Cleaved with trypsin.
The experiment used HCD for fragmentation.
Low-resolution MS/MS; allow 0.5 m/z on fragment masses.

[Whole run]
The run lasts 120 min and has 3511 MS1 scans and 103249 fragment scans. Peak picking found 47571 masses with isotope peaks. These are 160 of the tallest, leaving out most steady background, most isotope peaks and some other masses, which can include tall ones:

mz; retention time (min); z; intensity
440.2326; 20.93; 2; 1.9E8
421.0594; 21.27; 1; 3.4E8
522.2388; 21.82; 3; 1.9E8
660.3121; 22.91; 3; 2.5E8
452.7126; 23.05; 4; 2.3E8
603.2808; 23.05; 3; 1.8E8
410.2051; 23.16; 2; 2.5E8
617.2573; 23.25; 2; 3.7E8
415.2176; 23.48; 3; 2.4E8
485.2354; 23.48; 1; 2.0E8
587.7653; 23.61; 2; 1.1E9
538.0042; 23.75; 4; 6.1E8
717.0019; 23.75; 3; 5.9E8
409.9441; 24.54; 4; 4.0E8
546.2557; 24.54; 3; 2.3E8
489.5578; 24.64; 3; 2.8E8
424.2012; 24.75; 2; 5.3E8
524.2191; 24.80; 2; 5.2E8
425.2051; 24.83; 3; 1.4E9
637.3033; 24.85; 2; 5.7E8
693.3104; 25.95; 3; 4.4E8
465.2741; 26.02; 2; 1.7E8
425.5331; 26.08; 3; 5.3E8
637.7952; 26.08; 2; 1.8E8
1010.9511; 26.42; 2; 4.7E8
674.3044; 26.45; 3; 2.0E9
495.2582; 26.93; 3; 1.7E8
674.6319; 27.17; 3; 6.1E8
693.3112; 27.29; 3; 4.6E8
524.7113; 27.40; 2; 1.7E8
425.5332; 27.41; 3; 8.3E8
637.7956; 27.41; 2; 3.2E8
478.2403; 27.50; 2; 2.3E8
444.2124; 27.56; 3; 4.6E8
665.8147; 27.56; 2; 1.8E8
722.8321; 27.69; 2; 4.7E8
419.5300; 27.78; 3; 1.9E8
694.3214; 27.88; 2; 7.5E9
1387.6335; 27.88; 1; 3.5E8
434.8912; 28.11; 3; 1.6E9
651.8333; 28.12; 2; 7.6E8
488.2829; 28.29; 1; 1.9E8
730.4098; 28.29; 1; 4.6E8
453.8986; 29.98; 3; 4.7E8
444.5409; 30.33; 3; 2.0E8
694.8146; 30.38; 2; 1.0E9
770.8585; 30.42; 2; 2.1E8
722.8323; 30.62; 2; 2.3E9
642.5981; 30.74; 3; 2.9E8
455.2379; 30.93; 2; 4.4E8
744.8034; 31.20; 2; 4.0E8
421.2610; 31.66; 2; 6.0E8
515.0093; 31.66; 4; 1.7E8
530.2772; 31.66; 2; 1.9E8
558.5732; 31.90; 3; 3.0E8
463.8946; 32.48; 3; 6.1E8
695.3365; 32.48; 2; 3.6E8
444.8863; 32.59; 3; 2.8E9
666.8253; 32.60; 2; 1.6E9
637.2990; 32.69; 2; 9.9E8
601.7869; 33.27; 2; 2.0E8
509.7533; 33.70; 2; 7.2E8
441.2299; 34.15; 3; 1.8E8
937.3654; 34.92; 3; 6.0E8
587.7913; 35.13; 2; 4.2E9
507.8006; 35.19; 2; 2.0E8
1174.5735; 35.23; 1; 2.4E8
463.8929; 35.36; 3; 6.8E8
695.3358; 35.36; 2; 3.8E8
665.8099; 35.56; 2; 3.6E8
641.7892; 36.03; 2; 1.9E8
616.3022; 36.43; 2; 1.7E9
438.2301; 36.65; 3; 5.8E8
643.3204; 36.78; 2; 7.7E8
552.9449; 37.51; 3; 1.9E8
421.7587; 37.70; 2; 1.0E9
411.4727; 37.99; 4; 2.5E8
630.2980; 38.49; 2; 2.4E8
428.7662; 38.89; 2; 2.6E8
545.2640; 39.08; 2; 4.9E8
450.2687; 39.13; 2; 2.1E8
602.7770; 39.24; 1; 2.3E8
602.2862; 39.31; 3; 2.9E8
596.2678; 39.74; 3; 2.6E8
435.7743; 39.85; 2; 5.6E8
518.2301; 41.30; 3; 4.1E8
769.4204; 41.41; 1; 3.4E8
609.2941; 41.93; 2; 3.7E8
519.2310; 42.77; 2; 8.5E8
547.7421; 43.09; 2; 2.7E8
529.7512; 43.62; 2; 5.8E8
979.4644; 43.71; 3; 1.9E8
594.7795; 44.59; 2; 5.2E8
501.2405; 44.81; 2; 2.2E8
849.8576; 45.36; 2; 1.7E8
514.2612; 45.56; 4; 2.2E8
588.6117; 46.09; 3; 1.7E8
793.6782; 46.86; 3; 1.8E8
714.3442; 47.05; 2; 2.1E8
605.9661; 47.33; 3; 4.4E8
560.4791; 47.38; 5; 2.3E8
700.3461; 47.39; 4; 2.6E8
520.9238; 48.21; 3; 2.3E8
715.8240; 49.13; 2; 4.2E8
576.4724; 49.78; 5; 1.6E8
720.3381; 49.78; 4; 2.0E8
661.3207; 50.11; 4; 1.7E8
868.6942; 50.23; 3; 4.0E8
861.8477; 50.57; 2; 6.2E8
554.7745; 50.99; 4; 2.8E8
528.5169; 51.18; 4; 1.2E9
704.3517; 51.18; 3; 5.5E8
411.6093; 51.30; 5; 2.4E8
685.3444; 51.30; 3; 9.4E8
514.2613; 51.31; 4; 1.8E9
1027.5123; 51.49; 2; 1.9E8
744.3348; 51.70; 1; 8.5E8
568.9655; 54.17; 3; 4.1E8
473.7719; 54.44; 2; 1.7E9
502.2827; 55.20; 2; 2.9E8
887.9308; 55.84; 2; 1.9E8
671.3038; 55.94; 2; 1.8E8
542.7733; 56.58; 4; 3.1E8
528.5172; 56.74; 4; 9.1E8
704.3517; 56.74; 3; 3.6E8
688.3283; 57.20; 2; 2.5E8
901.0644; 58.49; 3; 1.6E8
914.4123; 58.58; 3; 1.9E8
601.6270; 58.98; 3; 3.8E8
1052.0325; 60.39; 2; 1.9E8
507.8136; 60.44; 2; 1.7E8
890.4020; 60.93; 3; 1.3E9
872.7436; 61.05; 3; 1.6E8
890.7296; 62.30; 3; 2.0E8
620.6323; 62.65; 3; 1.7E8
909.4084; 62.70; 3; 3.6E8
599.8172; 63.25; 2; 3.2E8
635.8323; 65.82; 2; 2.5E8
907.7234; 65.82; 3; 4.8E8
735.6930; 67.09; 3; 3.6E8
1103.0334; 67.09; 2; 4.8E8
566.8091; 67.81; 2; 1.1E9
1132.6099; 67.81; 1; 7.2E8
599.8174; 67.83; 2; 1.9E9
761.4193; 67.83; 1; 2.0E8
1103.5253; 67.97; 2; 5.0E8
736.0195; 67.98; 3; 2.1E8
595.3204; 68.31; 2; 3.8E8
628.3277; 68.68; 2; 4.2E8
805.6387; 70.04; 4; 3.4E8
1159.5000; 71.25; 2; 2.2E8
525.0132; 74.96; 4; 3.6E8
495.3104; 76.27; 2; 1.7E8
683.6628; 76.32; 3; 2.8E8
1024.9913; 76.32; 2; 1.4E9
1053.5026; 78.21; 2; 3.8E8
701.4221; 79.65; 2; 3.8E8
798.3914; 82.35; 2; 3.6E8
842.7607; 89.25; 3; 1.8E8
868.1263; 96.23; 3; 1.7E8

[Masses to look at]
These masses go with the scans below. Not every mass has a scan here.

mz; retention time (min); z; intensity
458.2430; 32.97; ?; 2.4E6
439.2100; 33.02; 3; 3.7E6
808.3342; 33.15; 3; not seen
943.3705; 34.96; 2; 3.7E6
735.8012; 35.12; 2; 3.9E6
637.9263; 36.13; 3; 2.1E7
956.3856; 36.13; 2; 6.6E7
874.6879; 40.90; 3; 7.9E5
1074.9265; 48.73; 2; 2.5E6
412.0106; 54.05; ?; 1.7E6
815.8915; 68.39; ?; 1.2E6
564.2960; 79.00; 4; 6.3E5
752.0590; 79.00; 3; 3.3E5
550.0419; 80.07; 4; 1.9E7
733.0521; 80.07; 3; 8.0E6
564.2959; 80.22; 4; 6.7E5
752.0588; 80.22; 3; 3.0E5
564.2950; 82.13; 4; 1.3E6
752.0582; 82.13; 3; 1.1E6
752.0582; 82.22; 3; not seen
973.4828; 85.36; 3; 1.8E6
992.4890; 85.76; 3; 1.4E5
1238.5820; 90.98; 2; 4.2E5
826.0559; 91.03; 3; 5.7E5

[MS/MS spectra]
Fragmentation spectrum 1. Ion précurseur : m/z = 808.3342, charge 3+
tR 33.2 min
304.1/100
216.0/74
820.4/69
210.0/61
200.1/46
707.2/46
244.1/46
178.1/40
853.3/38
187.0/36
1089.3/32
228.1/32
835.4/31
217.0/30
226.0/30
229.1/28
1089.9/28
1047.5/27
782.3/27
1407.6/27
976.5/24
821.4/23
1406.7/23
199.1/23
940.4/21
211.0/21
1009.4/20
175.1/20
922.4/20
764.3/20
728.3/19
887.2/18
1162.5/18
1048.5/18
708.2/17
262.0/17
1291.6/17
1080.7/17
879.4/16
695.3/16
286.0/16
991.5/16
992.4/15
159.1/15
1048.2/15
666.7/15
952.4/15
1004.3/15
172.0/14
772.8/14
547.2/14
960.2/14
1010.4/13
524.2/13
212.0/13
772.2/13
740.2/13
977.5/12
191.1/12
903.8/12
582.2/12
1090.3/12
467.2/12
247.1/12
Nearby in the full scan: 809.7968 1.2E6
Call: GWGNSDC[Carbamidomethyl]THDEDAGVIC[Carbamidomethyl]KDER selected as M+2
Est. probability: 98%
Fragment assignments: 159.1 imm W, 175.1 y1, 210.0 y3++, 216.0 a2, 226.0 b2-H2O, 244.1 b2, 304.1 y2, 524.2 y9++, 547.2 y4, 582.2 y10++, 707.2 y5, 708.2 y5 isotope, 772.8 y13++, 820.4 y6, 821.4 y6 isotope, 976.5 y8, 977.5 y8 isotope, 1004.3 y17++, 1047.5 y9, 1089.3 y19++, 1162.5 y10, 1291.6 y11, 1406.7 y12

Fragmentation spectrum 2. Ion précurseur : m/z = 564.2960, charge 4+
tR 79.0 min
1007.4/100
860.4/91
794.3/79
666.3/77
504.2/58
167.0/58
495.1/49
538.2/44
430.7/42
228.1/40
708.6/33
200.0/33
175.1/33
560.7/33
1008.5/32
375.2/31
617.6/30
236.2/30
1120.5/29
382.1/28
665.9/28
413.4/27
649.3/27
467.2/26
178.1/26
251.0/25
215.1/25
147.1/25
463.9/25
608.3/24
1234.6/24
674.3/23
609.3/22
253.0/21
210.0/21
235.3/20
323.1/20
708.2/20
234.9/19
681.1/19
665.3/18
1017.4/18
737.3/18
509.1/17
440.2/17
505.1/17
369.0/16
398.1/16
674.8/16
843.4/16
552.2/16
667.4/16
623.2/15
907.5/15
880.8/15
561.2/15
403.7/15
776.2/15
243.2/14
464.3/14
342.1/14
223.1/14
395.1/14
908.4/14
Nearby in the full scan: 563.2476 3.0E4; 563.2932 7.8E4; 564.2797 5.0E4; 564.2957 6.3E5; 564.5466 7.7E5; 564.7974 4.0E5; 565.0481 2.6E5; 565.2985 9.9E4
Call: LEDHLEGIINIFH[Carbamidomethyl]QYSIR
Est. probability: 90%
Fragment assignments: 175.1 y1, 215.1 a2, 243.2 b2, 369.0 b6++, 375.2 y3, 430.7 y6++, 495.1 b4, 504.2 y7++, 538.2 y4, 560.7 y8++, 608.3 b5, 617.6 y9++, 649.3 y5-NH3, 666.3 y5, 667.4 y5 isotope, 674.3 y10++, 737.3 b6, 776.2 b7-H2O, 794.3 b7, 843.4 y6-NH3, 860.4 y6, 880.8 y14++, 907.5 b8, 1007.4 y7, 1008.5 y7 isotope, 1120.5 y8, 1234.6 y9

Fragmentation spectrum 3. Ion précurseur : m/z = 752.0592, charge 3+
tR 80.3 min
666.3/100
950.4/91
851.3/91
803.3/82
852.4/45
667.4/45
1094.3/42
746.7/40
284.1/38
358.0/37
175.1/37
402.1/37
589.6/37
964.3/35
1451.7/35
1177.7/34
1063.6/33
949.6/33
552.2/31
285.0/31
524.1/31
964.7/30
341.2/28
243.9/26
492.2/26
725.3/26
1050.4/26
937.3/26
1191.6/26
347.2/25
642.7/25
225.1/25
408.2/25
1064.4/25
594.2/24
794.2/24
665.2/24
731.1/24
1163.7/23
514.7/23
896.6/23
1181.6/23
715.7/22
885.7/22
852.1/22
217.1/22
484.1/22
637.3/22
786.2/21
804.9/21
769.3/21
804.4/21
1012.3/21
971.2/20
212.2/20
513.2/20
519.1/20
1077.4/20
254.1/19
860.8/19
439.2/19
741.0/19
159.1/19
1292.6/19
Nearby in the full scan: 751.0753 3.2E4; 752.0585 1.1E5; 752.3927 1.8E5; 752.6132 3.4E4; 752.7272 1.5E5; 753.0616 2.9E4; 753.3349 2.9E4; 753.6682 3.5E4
Call: LEDH[Carbamidomethyl]LEGIINIFHQYSIR
Est. probability: 65%
Fragment assignments: 175.1 y1, 225.1 b2-H2O, 358.0 b3, 402.1 y6++, 552.2 b4, 589.6 y9++, 665.2 b5, 666.3 y5, 667.4 y5 isotope, 731.1 y12++, 794.2 b6, 803.3 y6, 804.4 y6 isotope, 851.3 b7, 950.4 y7, 964.3 b8, 1063.6 y8, 1064.4 y8 isotope, 1077.4 b9, 1177.7 y9, 1191.6 b10, 1451.7 b12

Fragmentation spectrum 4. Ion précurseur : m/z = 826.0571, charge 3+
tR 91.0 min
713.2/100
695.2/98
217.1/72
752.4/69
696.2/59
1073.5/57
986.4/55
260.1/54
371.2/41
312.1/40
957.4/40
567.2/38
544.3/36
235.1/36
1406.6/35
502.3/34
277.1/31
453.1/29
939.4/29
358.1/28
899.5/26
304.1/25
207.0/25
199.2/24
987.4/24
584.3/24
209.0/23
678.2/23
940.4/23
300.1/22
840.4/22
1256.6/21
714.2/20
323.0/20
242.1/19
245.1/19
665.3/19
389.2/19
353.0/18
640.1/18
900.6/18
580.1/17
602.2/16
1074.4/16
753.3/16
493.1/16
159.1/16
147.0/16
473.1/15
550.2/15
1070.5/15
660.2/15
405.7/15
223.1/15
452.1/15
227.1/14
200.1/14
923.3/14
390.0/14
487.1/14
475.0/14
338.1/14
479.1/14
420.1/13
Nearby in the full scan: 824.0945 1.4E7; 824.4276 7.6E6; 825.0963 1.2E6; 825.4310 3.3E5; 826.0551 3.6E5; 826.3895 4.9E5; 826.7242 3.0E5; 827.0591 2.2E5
Call: EPEDNQPFLADFSSFSYLELK
Est. probability: 99%
Fragment assignments: 147.0 y1, 199.2 a2, 209.0 b2-H2O, 227.1 b2, 242.1 y2-H2O, 260.1 y2, 338.1 b3-H2O, 371.2 y3-H2O, 389.2 y3, 405.7 b7++, 453.1 b4-H2O, 502.3 y4, 567.2 b5-H2O, 665.3 y5, 695.2 b6-H2O, 713.2 b6, 714.2 b6 isotope, 752.4 y6, 753.3 y6 isotope, 899.5 y7, 900.6 y7 isotope, 939.4 b8-H2O, 957.4 b8, 986.4 y8, 987.4 y8 isotope, 1070.5 b9, 1073.5 y9, 1074.4 y9 isotope, 1256.6 b11, 1406.6 y12

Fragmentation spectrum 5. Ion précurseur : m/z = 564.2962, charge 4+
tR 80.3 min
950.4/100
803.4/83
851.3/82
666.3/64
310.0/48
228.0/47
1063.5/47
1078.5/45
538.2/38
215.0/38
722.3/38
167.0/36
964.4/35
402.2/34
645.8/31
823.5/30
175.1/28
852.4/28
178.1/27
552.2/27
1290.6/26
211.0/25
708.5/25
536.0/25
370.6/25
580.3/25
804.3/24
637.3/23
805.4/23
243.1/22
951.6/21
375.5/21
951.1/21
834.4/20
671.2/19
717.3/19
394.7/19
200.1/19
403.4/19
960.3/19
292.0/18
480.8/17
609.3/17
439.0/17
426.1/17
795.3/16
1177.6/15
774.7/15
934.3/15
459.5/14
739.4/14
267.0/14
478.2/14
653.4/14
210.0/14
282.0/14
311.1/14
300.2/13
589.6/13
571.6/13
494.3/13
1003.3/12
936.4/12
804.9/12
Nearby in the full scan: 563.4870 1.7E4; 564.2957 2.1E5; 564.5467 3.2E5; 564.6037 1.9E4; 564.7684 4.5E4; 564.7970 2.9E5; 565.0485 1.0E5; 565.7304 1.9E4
Call: LEDH[Carbamidomethyl]LEGIINIFHQYSIR
Est. probability: 30%
Competing matches: [Carbamidomethyl]-LEDHLEGIINIFHQYSIR - 25%; LE[Carbamidomethyl]DHLEGIINIFHQYSIR - 10%; LED[Carbamidomethyl]HLEGIINIFHQYSIR - 10%
Too few site-determining ions to place the modification firmly.
Fragment assignments, taking the likeliest candidate: 175.1 y1, 215.0 a2, 243.1 b2, 402.2 y6++, 426.1 b7++, 538.2 y4, 552.2 b4, 580.3 y9-H2O++, 589.6 y9++, 645.8 y10++, 666.3 y5, 717.3 b12-H2O++, 795.3 y13++ or b13++, 803.4 y6, 804.3 y6 isotope, 851.3 b7, 852.4 b7 isotope, 936.4 a8, 950.4 y7, 964.4 b8, 1063.5 y8, 1177.6 y9, 1290.6 y10

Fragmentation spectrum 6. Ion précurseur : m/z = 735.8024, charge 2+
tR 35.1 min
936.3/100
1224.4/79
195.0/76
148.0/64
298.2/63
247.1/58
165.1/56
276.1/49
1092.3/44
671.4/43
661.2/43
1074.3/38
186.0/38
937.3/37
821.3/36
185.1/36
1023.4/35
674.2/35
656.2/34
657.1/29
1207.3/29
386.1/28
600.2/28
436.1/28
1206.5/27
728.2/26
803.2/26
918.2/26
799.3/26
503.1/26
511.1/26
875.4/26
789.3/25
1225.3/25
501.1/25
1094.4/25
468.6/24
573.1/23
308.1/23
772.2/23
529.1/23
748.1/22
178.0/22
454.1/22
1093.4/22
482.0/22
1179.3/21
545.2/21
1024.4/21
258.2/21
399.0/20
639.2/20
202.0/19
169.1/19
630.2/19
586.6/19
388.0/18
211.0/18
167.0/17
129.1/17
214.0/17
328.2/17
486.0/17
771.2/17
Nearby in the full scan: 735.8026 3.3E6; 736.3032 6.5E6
Call: FQC[Carbamidomethyl]HTFDSSNVE
Est. probability: 99%
Fragment assignments: 148.0 y1, 247.1 y2, 258.2 b2-H2O, 276.1 b2, 436.1 b3, 468.6 b7++, 545.2 a4, 573.1 b4, 656.2 b5-H2O, 674.2 b5, 821.3 b6, 918.2 b7-H2O, 936.3 b7, 937.3 b7 isotope, 1023.4 b8, 1024.4 b8 isotope, 1092.3 b9-H2O, 1206.5 b10-H2O, 1224.4 b10, 1225.3 b10 isotope

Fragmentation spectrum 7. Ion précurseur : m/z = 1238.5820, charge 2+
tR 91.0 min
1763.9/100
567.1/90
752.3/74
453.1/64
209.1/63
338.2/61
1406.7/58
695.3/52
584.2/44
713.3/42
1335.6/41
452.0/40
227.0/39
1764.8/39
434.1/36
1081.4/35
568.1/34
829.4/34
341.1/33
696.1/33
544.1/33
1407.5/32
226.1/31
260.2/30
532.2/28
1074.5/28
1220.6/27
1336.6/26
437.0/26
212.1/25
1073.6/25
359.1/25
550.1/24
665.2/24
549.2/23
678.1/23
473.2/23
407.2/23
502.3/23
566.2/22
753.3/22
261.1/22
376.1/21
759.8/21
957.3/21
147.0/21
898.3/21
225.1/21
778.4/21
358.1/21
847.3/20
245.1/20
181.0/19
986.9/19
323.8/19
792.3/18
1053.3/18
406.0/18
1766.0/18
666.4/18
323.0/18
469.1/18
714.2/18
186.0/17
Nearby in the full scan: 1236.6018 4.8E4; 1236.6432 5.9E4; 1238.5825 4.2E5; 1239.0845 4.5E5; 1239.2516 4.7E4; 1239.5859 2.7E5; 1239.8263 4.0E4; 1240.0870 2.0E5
Same neutral mass as scan 4, in a different charge state and at about the same time. Recurring here: that scan's b8, y1, y2, y4, y5, y6, y9 and y12.
Call: EPEDNQPFLADFSSFSYLELK
Est. probability: 99%
Fragment assignments: 147.0 y1, 209.1 b2-H2O, 227.0 b2, 260.2 y2, 338.2 b3-H2O, 453.1 b4-H2O, 502.3 y4, 567.1 b5-H2O, 568.1 b5-H2O isotope, 665.2 y5, 695.3 b6-H2O, 713.3 b6, 714.2 b6 isotope, 752.3 y6, 753.3 y6 isotope, 792.3 b7-H2O, 957.3 b8, 1053.3 b9-NH3, 1073.6 y9, 1220.6 y10, 1335.6 y11, 1336.6 y11 isotope, 1406.7 y12, 1763.9 y15, 1764.8 y15 isotope

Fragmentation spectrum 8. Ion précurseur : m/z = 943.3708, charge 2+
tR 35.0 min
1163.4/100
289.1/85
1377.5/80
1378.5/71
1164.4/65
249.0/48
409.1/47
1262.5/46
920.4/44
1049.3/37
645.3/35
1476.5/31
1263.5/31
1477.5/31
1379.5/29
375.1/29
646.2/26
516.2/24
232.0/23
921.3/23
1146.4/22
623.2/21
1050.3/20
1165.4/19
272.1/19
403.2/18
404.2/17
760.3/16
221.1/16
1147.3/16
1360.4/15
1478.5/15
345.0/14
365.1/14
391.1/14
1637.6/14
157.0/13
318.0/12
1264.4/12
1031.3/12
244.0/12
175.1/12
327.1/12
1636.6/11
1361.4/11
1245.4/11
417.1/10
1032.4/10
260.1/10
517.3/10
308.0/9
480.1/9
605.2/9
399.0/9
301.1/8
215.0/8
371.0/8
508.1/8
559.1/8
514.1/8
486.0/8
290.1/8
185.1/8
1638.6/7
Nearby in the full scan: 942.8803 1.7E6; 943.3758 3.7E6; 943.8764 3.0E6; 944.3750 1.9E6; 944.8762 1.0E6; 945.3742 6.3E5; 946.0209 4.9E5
Call: M[Oxidation]TC[Carbamidomethyl]VDVN[Deamidated]EC[Carbamidomethyl]DELNNR
Est. probability: 95%
Fragment assignments: 157.0 y1-H2O, 175.1 y1, 221.1 a2, 232.0 b2-NH3, 249.0 b2, 272.1 y2-NH3, 289.1 y2, 391.1 b3-H2O, 403.2 y3, 409.1 b3, 480.1 a4, 508.1 b4, 516.2 y4, 517.3 y4 isotope, 605.2 b5-H2O, 623.2 b5, 645.3 y5, 760.3 y6, 920.4 y7, 921.3 y7 isotope, 1031.3 y8-H2O, 1049.3 y8, 1050.3 y8 isotope, 1146.4 y9-H2O, 1147.3 y9-H2O isotope, 1164.4 y9, 1165.4 y9 isotope, 1245.4 y10-H2O, 1263.5 y10, 1264.4 y10 isotope, 1360.4 y11-H2O, 1378.5 y11, 1379.5 y11 isotope, 1477.5 y12, 1478.5 y12 isotope, 1637.6 y13, 1638.6 y13 isotope

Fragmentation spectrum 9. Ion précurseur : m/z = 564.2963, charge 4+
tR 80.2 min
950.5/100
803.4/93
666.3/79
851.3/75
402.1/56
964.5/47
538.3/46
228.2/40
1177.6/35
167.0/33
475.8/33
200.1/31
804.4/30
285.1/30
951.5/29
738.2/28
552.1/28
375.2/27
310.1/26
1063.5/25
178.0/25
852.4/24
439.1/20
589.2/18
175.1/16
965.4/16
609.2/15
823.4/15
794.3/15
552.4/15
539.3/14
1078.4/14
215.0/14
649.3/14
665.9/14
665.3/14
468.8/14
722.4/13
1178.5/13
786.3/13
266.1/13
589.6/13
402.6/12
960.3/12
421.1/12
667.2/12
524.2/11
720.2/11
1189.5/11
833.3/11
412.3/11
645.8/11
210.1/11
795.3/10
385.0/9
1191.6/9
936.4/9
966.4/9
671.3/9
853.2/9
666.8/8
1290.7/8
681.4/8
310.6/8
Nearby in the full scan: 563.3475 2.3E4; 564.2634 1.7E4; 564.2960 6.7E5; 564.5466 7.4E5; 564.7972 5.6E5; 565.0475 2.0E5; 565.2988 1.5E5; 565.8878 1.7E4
Same precursor as scan 2. A modification may sit on another residue here, which would move the fragments between the two sites. The peaks in common include scan 2's y1, y3, y4 and y5.
Call: [Carbamidomethyl]-LEDHLEGIINIFHQYSIR
Est. probability: 55%
Competing matches: LEDH[Carbamidomethyl]LEGIINIFHQYSIR - 10%
Too few site-determining ions to place the modification firmly.
Fragment assignments, taking the likeliest candidate: 175.1 y1, 375.2 y3, 402.1 y6++, 468.8 y11+++, 475.8 y7++, 538.3 y4, 552.1 b4, 589.2 y9++, 645.8 y10++, 649.3 y5-NH3, 665.3 b5, 666.3 y5, 794.3 b6, 803.4 y6, 804.4 y6 isotope, 823.4 a7, 833.3 b7-H2O, 851.3 b7, 852.4 b7 isotope, 950.5 y7, 951.5 y7 isotope, 964.5 b8, 965.4 b8 isotope, 1063.5 y8, 1177.6 y9, 1178.5 y9 isotope, 1191.6 b10, 1290.7 y10

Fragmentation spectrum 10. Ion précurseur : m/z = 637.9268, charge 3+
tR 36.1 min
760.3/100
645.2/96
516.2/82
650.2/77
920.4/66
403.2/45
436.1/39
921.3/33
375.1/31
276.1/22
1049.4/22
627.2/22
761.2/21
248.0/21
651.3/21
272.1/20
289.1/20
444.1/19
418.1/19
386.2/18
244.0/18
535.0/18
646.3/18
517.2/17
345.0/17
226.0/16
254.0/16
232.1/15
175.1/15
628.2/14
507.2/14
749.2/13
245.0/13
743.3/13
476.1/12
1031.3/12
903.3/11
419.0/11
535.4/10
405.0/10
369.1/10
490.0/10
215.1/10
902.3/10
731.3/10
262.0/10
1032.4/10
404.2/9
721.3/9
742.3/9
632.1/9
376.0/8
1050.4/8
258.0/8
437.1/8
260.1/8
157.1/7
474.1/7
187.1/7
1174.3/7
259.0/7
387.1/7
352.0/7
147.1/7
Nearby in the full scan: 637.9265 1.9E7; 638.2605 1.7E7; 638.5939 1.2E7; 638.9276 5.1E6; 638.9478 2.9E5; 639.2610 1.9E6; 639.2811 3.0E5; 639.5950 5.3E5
Against scan 8, the neutral mass is about 26.03 Da heavier. The peaks in common include that scan's y1, y2, y3, y4, y5, y6, y7 and y8.
Call: [Carbamyl]-MTC[Carbamidomethyl]VDVNEC[Carbamidomethyl]DELNNR
Est. probability: 85%
Fragment assignments: 147.1 a1, 157.1 y1-H2O, 175.1 y1, 248.0 a2, 258.0 b2-H2O, 272.1 y2-NH3, 276.1 b2, 289.1 y2, 375.1 b6++, 386.2 y3-NH3, 403.2 y3, 404.2 y3 isotope, 418.1 b3-H2O, 436.1 b3, 437.1 b3 isotope, 507.2 a4, 516.2 y4, 517.2 y4 isotope, 535.0 b4, 645.2 y5, 646.3 y5 isotope, 650.2 b5, 651.3 b5 isotope, 721.3 a6, 731.3 b6-H2O, 742.3 y6-H2O, 743.3 y6-NH3, 749.2 b6, 760.3 y6, 761.2 y6 isotope, 902.3 y7-H2O, 903.3 y7-NH3, 920.4 y7, 921.3 y7 isotope, 1031.3 y8-H2O, 1032.4 y8-H2O isotope, 1049.4 y8, 1050.4 y8 isotope

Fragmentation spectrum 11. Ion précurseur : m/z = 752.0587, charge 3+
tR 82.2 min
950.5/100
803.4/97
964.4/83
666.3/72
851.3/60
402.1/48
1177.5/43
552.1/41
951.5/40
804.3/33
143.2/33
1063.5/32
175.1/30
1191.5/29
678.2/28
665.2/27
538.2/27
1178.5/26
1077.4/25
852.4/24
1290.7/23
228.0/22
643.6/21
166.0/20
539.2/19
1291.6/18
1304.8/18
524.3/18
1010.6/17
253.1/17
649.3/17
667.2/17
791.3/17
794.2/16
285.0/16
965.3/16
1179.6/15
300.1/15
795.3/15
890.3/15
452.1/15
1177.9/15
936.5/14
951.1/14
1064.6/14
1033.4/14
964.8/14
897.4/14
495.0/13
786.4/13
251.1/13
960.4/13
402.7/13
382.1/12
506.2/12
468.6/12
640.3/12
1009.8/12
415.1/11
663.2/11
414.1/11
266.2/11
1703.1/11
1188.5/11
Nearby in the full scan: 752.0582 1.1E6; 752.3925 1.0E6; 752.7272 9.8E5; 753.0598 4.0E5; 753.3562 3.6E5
The same neutral mass as scan 2, at another charge, but 3 min later. A modification may sit on another residue here, which would move the fragments between the two sites. Shared peaks include scan 2's y1, y4 and y5.
Call: [Carbamidomethyl]-LEDHLEGIINIFHQYSIR
Est. probability: 55%
Competing matches: LE[Carbamidomethyl]DHLEGIINIFHQYSIR - 15%
Too few site-determining ions to place the modification firmly.
Fragment assignments, taking the likeliest candidate: 143.2 a1, 175.1 y1, 300.1 b2, 402.1 y6++, 415.1 b3, 468.6 y11+++, 538.2 y4, 552.1 b4, 649.3 y5-NH3, 665.2 b5, 666.3 y5, 667.2 y5 isotope, 803.4 y6, 804.3 y6 isotope, 851.3 b7, 852.4 b7 isotope, 950.5 y7, 964.4 b8, 1033.4 y17-H2O++, 1063.5 y8, 1064.6 y8 isotope, 1077.4 b9, 1177.5 y9, 1191.5 b10, 1290.7 y10, 1291.6 y10 isotope

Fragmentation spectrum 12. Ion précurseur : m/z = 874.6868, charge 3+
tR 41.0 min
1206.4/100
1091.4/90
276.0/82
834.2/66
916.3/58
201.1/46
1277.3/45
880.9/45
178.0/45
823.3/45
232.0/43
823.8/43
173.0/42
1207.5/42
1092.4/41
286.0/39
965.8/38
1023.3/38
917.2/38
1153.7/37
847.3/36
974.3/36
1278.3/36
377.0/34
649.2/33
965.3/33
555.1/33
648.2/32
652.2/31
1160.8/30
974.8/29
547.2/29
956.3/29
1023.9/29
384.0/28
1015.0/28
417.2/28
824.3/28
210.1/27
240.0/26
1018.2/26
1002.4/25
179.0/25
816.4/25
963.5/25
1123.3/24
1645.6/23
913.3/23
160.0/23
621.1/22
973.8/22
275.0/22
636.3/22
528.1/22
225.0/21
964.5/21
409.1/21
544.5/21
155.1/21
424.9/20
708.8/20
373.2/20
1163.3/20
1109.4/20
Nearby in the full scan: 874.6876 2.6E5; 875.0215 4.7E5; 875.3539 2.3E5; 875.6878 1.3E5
Call: LSTDC[Carbamidomethyl]VDADGSSHADGAEWTRDPC[Carbamidomethyl]
Est. probability: 99%
Fragment assignments: 173.0 a2, 179.0 y1, 201.1 b2, 276.0 y2, 417.2 b4, 547.2 y4, 648.2 y5, 708.8 b14++, 816.4 y6-H2O, 823.3 y15++, 834.2 y6, 880.9 y16++, 916.3 y17++, 963.5 y7, 974.3 y18++, 1023.3 y19++, 1091.4 y9, 1092.4 y9 isotope, 1160.8 y21++, 1206.4 y10, 1207.5 y10 isotope, 1277.3 y11, 1278.3 y11 isotope, 1645.6 y15

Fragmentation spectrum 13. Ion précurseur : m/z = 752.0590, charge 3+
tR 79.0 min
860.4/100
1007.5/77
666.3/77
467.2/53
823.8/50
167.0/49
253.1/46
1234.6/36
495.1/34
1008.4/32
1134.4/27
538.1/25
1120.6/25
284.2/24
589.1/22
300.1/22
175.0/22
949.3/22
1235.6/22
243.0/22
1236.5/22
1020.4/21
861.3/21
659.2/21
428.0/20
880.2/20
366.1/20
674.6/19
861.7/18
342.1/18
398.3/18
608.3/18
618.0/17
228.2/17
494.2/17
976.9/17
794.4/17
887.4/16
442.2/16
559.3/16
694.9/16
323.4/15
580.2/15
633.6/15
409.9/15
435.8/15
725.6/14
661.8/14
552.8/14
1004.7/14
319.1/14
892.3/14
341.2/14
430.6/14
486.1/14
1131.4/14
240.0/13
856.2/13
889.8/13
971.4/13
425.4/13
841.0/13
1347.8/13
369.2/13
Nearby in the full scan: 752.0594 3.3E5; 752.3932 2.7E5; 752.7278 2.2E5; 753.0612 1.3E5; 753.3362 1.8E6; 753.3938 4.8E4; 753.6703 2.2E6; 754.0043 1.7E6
Same neutral mass as scan 2, in a different charge state and at about the same time. The peaks in common include scan 2's y5, y6, y6++, y7, y8, y9, y9++ and y10++.
Call: LEDHLEGIINIFH[Carbamidomethyl]QYSIR
Est. probability: 75%
Fragment assignments: 175.0 y1, 243.0 b2, 369.2 b6++, 430.6 y6++, 495.1 b4, 538.1 y4, 580.2 a5, 608.3 b5, 618.0 y9++, 666.3 y5, 674.6 y10++, 794.4 b7, 823.8 y13++, 860.4 y6, 861.3 y6 isotope, 880.2 y14++, 949.3 y15++, 1007.5 y7, 1008.4 y7 isotope, 1020.4 b9, 1120.6 y8, 1134.4 b10, 1234.6 y9, 1235.6 y9 isotope, 1347.8 y10

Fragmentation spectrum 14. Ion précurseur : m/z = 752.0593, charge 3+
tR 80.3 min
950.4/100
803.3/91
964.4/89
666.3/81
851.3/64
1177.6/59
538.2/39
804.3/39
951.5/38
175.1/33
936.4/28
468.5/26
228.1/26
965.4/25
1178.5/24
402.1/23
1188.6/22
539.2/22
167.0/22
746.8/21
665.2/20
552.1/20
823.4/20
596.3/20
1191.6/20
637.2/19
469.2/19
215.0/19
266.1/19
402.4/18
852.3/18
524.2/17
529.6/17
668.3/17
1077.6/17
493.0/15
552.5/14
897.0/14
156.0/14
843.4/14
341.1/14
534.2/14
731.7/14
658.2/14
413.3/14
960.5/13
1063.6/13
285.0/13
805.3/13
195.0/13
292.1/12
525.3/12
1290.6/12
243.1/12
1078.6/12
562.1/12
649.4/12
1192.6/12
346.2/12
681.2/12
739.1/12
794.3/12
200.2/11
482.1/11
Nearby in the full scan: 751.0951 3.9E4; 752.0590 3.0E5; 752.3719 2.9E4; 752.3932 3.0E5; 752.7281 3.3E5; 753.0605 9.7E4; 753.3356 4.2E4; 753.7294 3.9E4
The same neutral mass as scan 2, in a different charge state. A modification may sit on another residue here, which would move the fragments between the two sites. Shared peaks include that scan's b2, y1, y4 and y5.
Call: LEDH[Carbamidomethyl]LEGIINIFHQYSIR
Est. probability: 60%
Competing matches: LED[Carbamidomethyl]HLEGIINIFHQYSIR - 10%
Too few site-determining ions to place the modification firmly.
Fragment assignments, taking the likeliest candidate: 175.1 y1, 215.0 a2, 243.1 b2, 534.2 b4-H2O, 538.2 y4, 552.1 b4, 596.3 b10++, 665.2 b5, 666.3 y5, 794.3 b6, 803.3 y6, 804.3 y6 isotope, 851.3 b7, 852.3 b7 isotope, 950.4 y7, 951.5 y7 isotope, 964.4 b8, 965.4 b8 isotope, 1063.6 y8, 1077.6 b9, 1078.6 b9 isotope, 1177.6 y9, 1178.5 y9 isotope, 1191.6 b10, 1192.6 b10 isotope, 1290.6 y10

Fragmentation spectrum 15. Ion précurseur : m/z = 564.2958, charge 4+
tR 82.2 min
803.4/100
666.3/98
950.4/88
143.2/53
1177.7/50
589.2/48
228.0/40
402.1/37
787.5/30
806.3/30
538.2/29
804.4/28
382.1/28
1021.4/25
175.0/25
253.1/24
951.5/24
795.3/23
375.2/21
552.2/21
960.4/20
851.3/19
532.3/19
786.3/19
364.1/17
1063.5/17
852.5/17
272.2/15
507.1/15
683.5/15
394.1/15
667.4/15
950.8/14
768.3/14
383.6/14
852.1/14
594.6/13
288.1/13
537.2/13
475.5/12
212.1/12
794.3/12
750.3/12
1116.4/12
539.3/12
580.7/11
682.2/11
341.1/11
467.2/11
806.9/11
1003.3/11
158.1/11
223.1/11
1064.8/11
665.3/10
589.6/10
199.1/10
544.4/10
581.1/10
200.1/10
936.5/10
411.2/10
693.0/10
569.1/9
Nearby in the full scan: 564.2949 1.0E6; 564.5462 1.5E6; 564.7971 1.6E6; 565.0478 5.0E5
Call: LEDH[Carbamidomethyl]LEGIINIFHQYSIR
Est. probability: 35%
Competing matches: [Carbamidomethyl]-LEDHLEGIINIFHQYSIR - 25%; LED[Carbamidomethyl]HLEGIINIFHQYSIR - 5%; LE[Carbamidomethyl]DHLEGIINIFHQYSIR - 5%
Too few site-determining ions to place the modification firmly.
Fragment assignments, taking the likeliest candidate: 158.1 y1-NH3, 175.0 y1, 288.1 y2, 375.2 y3, 402.1 y6++, 532.3 y8++, 538.2 y4, 552.2 b4, 589.2 y9++, 665.3 b5, 666.3 y5, 667.4 y5 isotope, 794.3 b6, 795.3 y13++ or b13++, 803.4 y6, 804.4 y6 isotope, 851.3 b7, 950.4 y7, 1063.5 y8, 1177.7 y9

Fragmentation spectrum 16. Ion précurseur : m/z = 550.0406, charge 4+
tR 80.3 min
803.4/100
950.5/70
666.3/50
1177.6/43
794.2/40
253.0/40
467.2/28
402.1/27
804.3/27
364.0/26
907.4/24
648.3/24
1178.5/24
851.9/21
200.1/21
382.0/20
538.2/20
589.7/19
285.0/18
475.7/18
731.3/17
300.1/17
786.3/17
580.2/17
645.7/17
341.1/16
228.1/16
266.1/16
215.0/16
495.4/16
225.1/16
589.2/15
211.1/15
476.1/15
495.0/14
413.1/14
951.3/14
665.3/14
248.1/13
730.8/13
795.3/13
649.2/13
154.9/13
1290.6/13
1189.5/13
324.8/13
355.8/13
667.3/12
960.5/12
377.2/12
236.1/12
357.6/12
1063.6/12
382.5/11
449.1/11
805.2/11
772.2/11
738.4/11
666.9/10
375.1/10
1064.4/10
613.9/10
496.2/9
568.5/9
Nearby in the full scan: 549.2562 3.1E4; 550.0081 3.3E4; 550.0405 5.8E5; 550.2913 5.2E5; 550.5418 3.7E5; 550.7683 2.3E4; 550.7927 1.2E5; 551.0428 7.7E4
Relative to scan 2, this peptide measures about 57.02 Da lighter. The peaks in common include that scan's b7, b8, y3, y4 and y5. Shifted by that mass, divided by the ion's charge: scan 2's y6 to 803.4, y6++ to 402.1, y7 to 950.5, y7++ to 475.7, y8 to 1063.6.
Call: LEDHLEGIINIFHQYSIR
Est. probability: 99%
Fragment assignments: 215.0 a2, 225.1 b2-H2O, 248.1 b4++, 375.1 y3, 402.1 y6++, 475.7 y7++, 538.2 y4, 589.2 y9++, 645.7 y10++, 648.3 y5-H2O, 666.3 y5, 730.8 y12++, 786.3 y6-NH3 or y13-H2O++, 794.2 b7, 803.4 y6, 804.3 y6 isotope, 851.9 y14++, 907.4 b8, 950.5 y7, 951.3 y7 isotope, 1063.6 y8, 1177.6 y9, 1178.5 y9 isotope, 1290.6 y10

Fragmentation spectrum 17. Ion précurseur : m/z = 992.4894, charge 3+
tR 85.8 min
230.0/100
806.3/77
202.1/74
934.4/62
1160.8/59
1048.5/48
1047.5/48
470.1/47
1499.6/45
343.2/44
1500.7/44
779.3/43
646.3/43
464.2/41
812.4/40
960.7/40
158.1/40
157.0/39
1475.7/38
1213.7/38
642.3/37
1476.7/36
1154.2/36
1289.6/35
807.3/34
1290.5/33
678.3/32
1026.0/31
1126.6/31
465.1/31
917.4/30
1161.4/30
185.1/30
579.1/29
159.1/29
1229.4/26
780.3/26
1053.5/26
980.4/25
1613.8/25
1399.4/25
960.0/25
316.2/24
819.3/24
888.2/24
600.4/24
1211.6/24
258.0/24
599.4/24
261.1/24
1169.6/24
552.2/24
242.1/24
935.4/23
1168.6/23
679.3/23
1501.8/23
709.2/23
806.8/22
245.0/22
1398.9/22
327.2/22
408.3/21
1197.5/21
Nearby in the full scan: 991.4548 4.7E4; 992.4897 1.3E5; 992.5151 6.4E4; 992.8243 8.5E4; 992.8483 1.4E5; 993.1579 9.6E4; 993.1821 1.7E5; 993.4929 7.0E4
Call: [Carbamidomethyl]-TALDSPSGIDFSDITANSFTVHWIAPR
Est. probability: 35%
Fragment assignments: 157.0 y1-H2O, 158.1 y1-NH3, 202.1 a2, 230.0 b2, 343.2 y3 or b3, 642.3 b6 or y5, 779.3 y6, 780.3 y6 isotope, 806.8 y14++, 1126.6 y9, 1161.4 b11, 1213.7 y10, 1398.9 y12, 1499.6 y13, 1500.7 y13 isotope

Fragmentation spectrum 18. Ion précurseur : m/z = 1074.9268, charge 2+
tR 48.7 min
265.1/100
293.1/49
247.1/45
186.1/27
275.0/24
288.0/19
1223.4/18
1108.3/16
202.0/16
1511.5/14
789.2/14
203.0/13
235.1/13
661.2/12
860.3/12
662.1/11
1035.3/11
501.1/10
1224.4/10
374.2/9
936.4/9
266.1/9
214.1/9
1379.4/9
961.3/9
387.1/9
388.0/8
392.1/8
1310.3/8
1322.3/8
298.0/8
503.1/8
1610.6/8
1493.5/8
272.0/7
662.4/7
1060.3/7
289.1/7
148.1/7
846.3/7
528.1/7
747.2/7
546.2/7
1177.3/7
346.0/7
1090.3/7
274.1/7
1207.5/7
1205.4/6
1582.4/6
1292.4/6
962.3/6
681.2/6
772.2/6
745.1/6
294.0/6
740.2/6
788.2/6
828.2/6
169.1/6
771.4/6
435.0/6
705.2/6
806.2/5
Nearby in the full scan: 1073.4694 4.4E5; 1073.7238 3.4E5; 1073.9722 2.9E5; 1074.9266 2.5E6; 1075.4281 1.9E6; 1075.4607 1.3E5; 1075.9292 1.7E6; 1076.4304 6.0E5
Call: EYVDGDFQC[Carbamidomethyl]HTFDSSNVE
Est. probability: 90%
Fragment assignments: 148.1 y1, 247.1 y2, 265.1 a2, 275.0 b2-H2O, 293.1 b2, 374.2 b3-H2O, 392.1 b3, 546.2 b5-H2O, 661.2 b6-H2O, 936.4 b8-H2O, 1035.3 y9, 1177.3 y10-H2O, 1223.4 a10

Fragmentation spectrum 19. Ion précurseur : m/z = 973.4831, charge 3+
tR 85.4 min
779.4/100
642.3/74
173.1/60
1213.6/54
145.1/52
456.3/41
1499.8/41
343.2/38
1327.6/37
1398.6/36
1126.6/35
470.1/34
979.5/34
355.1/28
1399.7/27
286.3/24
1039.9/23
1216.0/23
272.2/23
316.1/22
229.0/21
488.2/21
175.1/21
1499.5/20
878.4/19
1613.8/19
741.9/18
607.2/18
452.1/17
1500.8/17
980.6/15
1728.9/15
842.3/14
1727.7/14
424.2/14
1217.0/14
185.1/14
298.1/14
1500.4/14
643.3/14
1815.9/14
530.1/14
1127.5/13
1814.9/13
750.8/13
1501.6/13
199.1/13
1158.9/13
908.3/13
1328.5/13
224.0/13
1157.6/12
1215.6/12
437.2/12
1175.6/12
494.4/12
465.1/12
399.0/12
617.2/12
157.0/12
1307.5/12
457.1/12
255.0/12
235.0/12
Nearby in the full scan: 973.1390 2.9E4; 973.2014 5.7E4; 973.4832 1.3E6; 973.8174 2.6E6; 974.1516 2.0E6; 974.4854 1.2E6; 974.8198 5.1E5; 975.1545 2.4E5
Call: TALDSPSGIDFSDITANSFTVHWIAPR
Est. probability: 99%
Fragment assignments: 145.1 a2, 173.1 b2, 175.1 y1, 255.0 y2-NH3, 272.2 y2, 286.3 b3, 343.2 y3, 456.3 y4, 470.1 b5-H2O, 488.2 b5, 642.3 y5, 643.3 y5 isotope, 741.9 y13-NH3++ or y13-H2O++, 750.8 y13++, 779.4 y6, 842.3 b9, 878.4 y7, 908.3 y16++, 979.5 y8, 980.6 y8 isotope, 1126.6 y9, 1127.5 y9 isotope, 1213.6 y10, 1216.0 y22++, 1327.6 y11, 1328.5 y11 isotope, 1398.6 y12, 1399.7 y12 isotope, 1499.8 y13, 1814.9 y16, 1815.9 y16 isotope

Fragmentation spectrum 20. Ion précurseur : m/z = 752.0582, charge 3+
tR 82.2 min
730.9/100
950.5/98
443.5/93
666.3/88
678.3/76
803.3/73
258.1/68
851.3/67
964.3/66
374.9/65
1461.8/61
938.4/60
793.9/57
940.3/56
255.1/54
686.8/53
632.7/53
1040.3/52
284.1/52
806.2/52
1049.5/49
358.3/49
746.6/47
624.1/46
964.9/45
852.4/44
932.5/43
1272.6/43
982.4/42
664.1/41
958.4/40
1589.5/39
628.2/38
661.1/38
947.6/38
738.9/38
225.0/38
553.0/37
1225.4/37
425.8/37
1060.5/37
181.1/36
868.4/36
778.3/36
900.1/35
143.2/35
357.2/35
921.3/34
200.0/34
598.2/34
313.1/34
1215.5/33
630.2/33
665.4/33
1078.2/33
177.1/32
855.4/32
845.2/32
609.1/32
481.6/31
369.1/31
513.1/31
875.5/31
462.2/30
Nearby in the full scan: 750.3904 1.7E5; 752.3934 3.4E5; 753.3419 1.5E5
Call: LEDH[Carbamidomethyl]LEGIINIFHQYSIR
Est. probability: 45%
Competing matches: [Carbamidomethyl]-LEDHLEGIINIFHQYSIR - 20%; LED[Carbamidomethyl]HLEGIINIFHQYSIR - 5%; LE[Carbamidomethyl]DHLEGIINIFHQYSIR - 5%
Too few site-determining ions to place the modification firmly.
Fragment assignments, taking the likeliest candidate: 374.9 y3, 666.3 y5, 730.9 y12++, 803.3 y6, 851.3 b7, 852.4 b7 isotope, 950.5 y7, 964.3 b8

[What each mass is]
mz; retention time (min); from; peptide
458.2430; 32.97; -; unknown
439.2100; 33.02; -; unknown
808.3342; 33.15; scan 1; GWGNSDC[Carbamidomethyl]THDEDAGVIC[Carbamidomethyl]KDER selected as M+2
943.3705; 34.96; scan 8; M[Oxidation]TC[Carbamidomethyl]VDVN[Deamidated]EC[Carbamidomethyl]DELNNR
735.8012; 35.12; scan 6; FQC[Carbamidomethyl]HTFDSSNVE
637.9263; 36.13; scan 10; [Carbamyl]-MTC[Carbamidomethyl]VDVNEC[Carbamidomethyl]DELNNR
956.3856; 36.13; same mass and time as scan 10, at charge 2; [Carbamyl]-MTC[Carbamidomethyl]VDVNEC[Carbamidomethyl]DELNNR
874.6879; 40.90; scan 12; LSTDC[Carbamidomethyl]VDADGSSHADGAEWTRDPC[Carbamidomethyl]
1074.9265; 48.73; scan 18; EYVDGDFQC[Carbamidomethyl]HTFDSSNVE
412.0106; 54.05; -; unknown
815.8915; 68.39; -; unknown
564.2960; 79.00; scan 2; LEDHLEGIINIFH[Carbamidomethyl]QYSIR
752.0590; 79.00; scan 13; LEDHLEGIINIFH[Carbamidomethyl]QYSIR (uncertain)
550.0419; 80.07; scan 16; LEDHLEGIINIFHQYSIR
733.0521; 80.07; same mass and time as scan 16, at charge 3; LEDHLEGIINIFHQYSIR
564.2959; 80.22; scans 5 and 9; [Carbamidomethyl]-LEDHLEGIINIFHQYSIR (uncertain)
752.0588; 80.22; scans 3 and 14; LEDH[Carbamidomethyl]LEGIINIFHQYSIR (uncertain)
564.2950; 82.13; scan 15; LEDH[Carbamidomethyl]LEGIINIFHQYSIR (only a guess)
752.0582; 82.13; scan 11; [Carbamidomethyl]-LEDHLEGIINIFHQYSIR (uncertain)
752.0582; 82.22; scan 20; LEDH[Carbamidomethyl]LEGIINIFHQYSIR (only a guess)
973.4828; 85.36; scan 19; TALDSPSGIDFSDITANSFTVHWIAPR
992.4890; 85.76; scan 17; [Carbamidomethyl]-TALDSPSGIDFSDITANSFTVHWIAPR (only a guess)
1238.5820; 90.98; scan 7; EPEDNQPFLADFSSFSYLELK
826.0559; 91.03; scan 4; EPEDNQPFLADFSSFSYLELK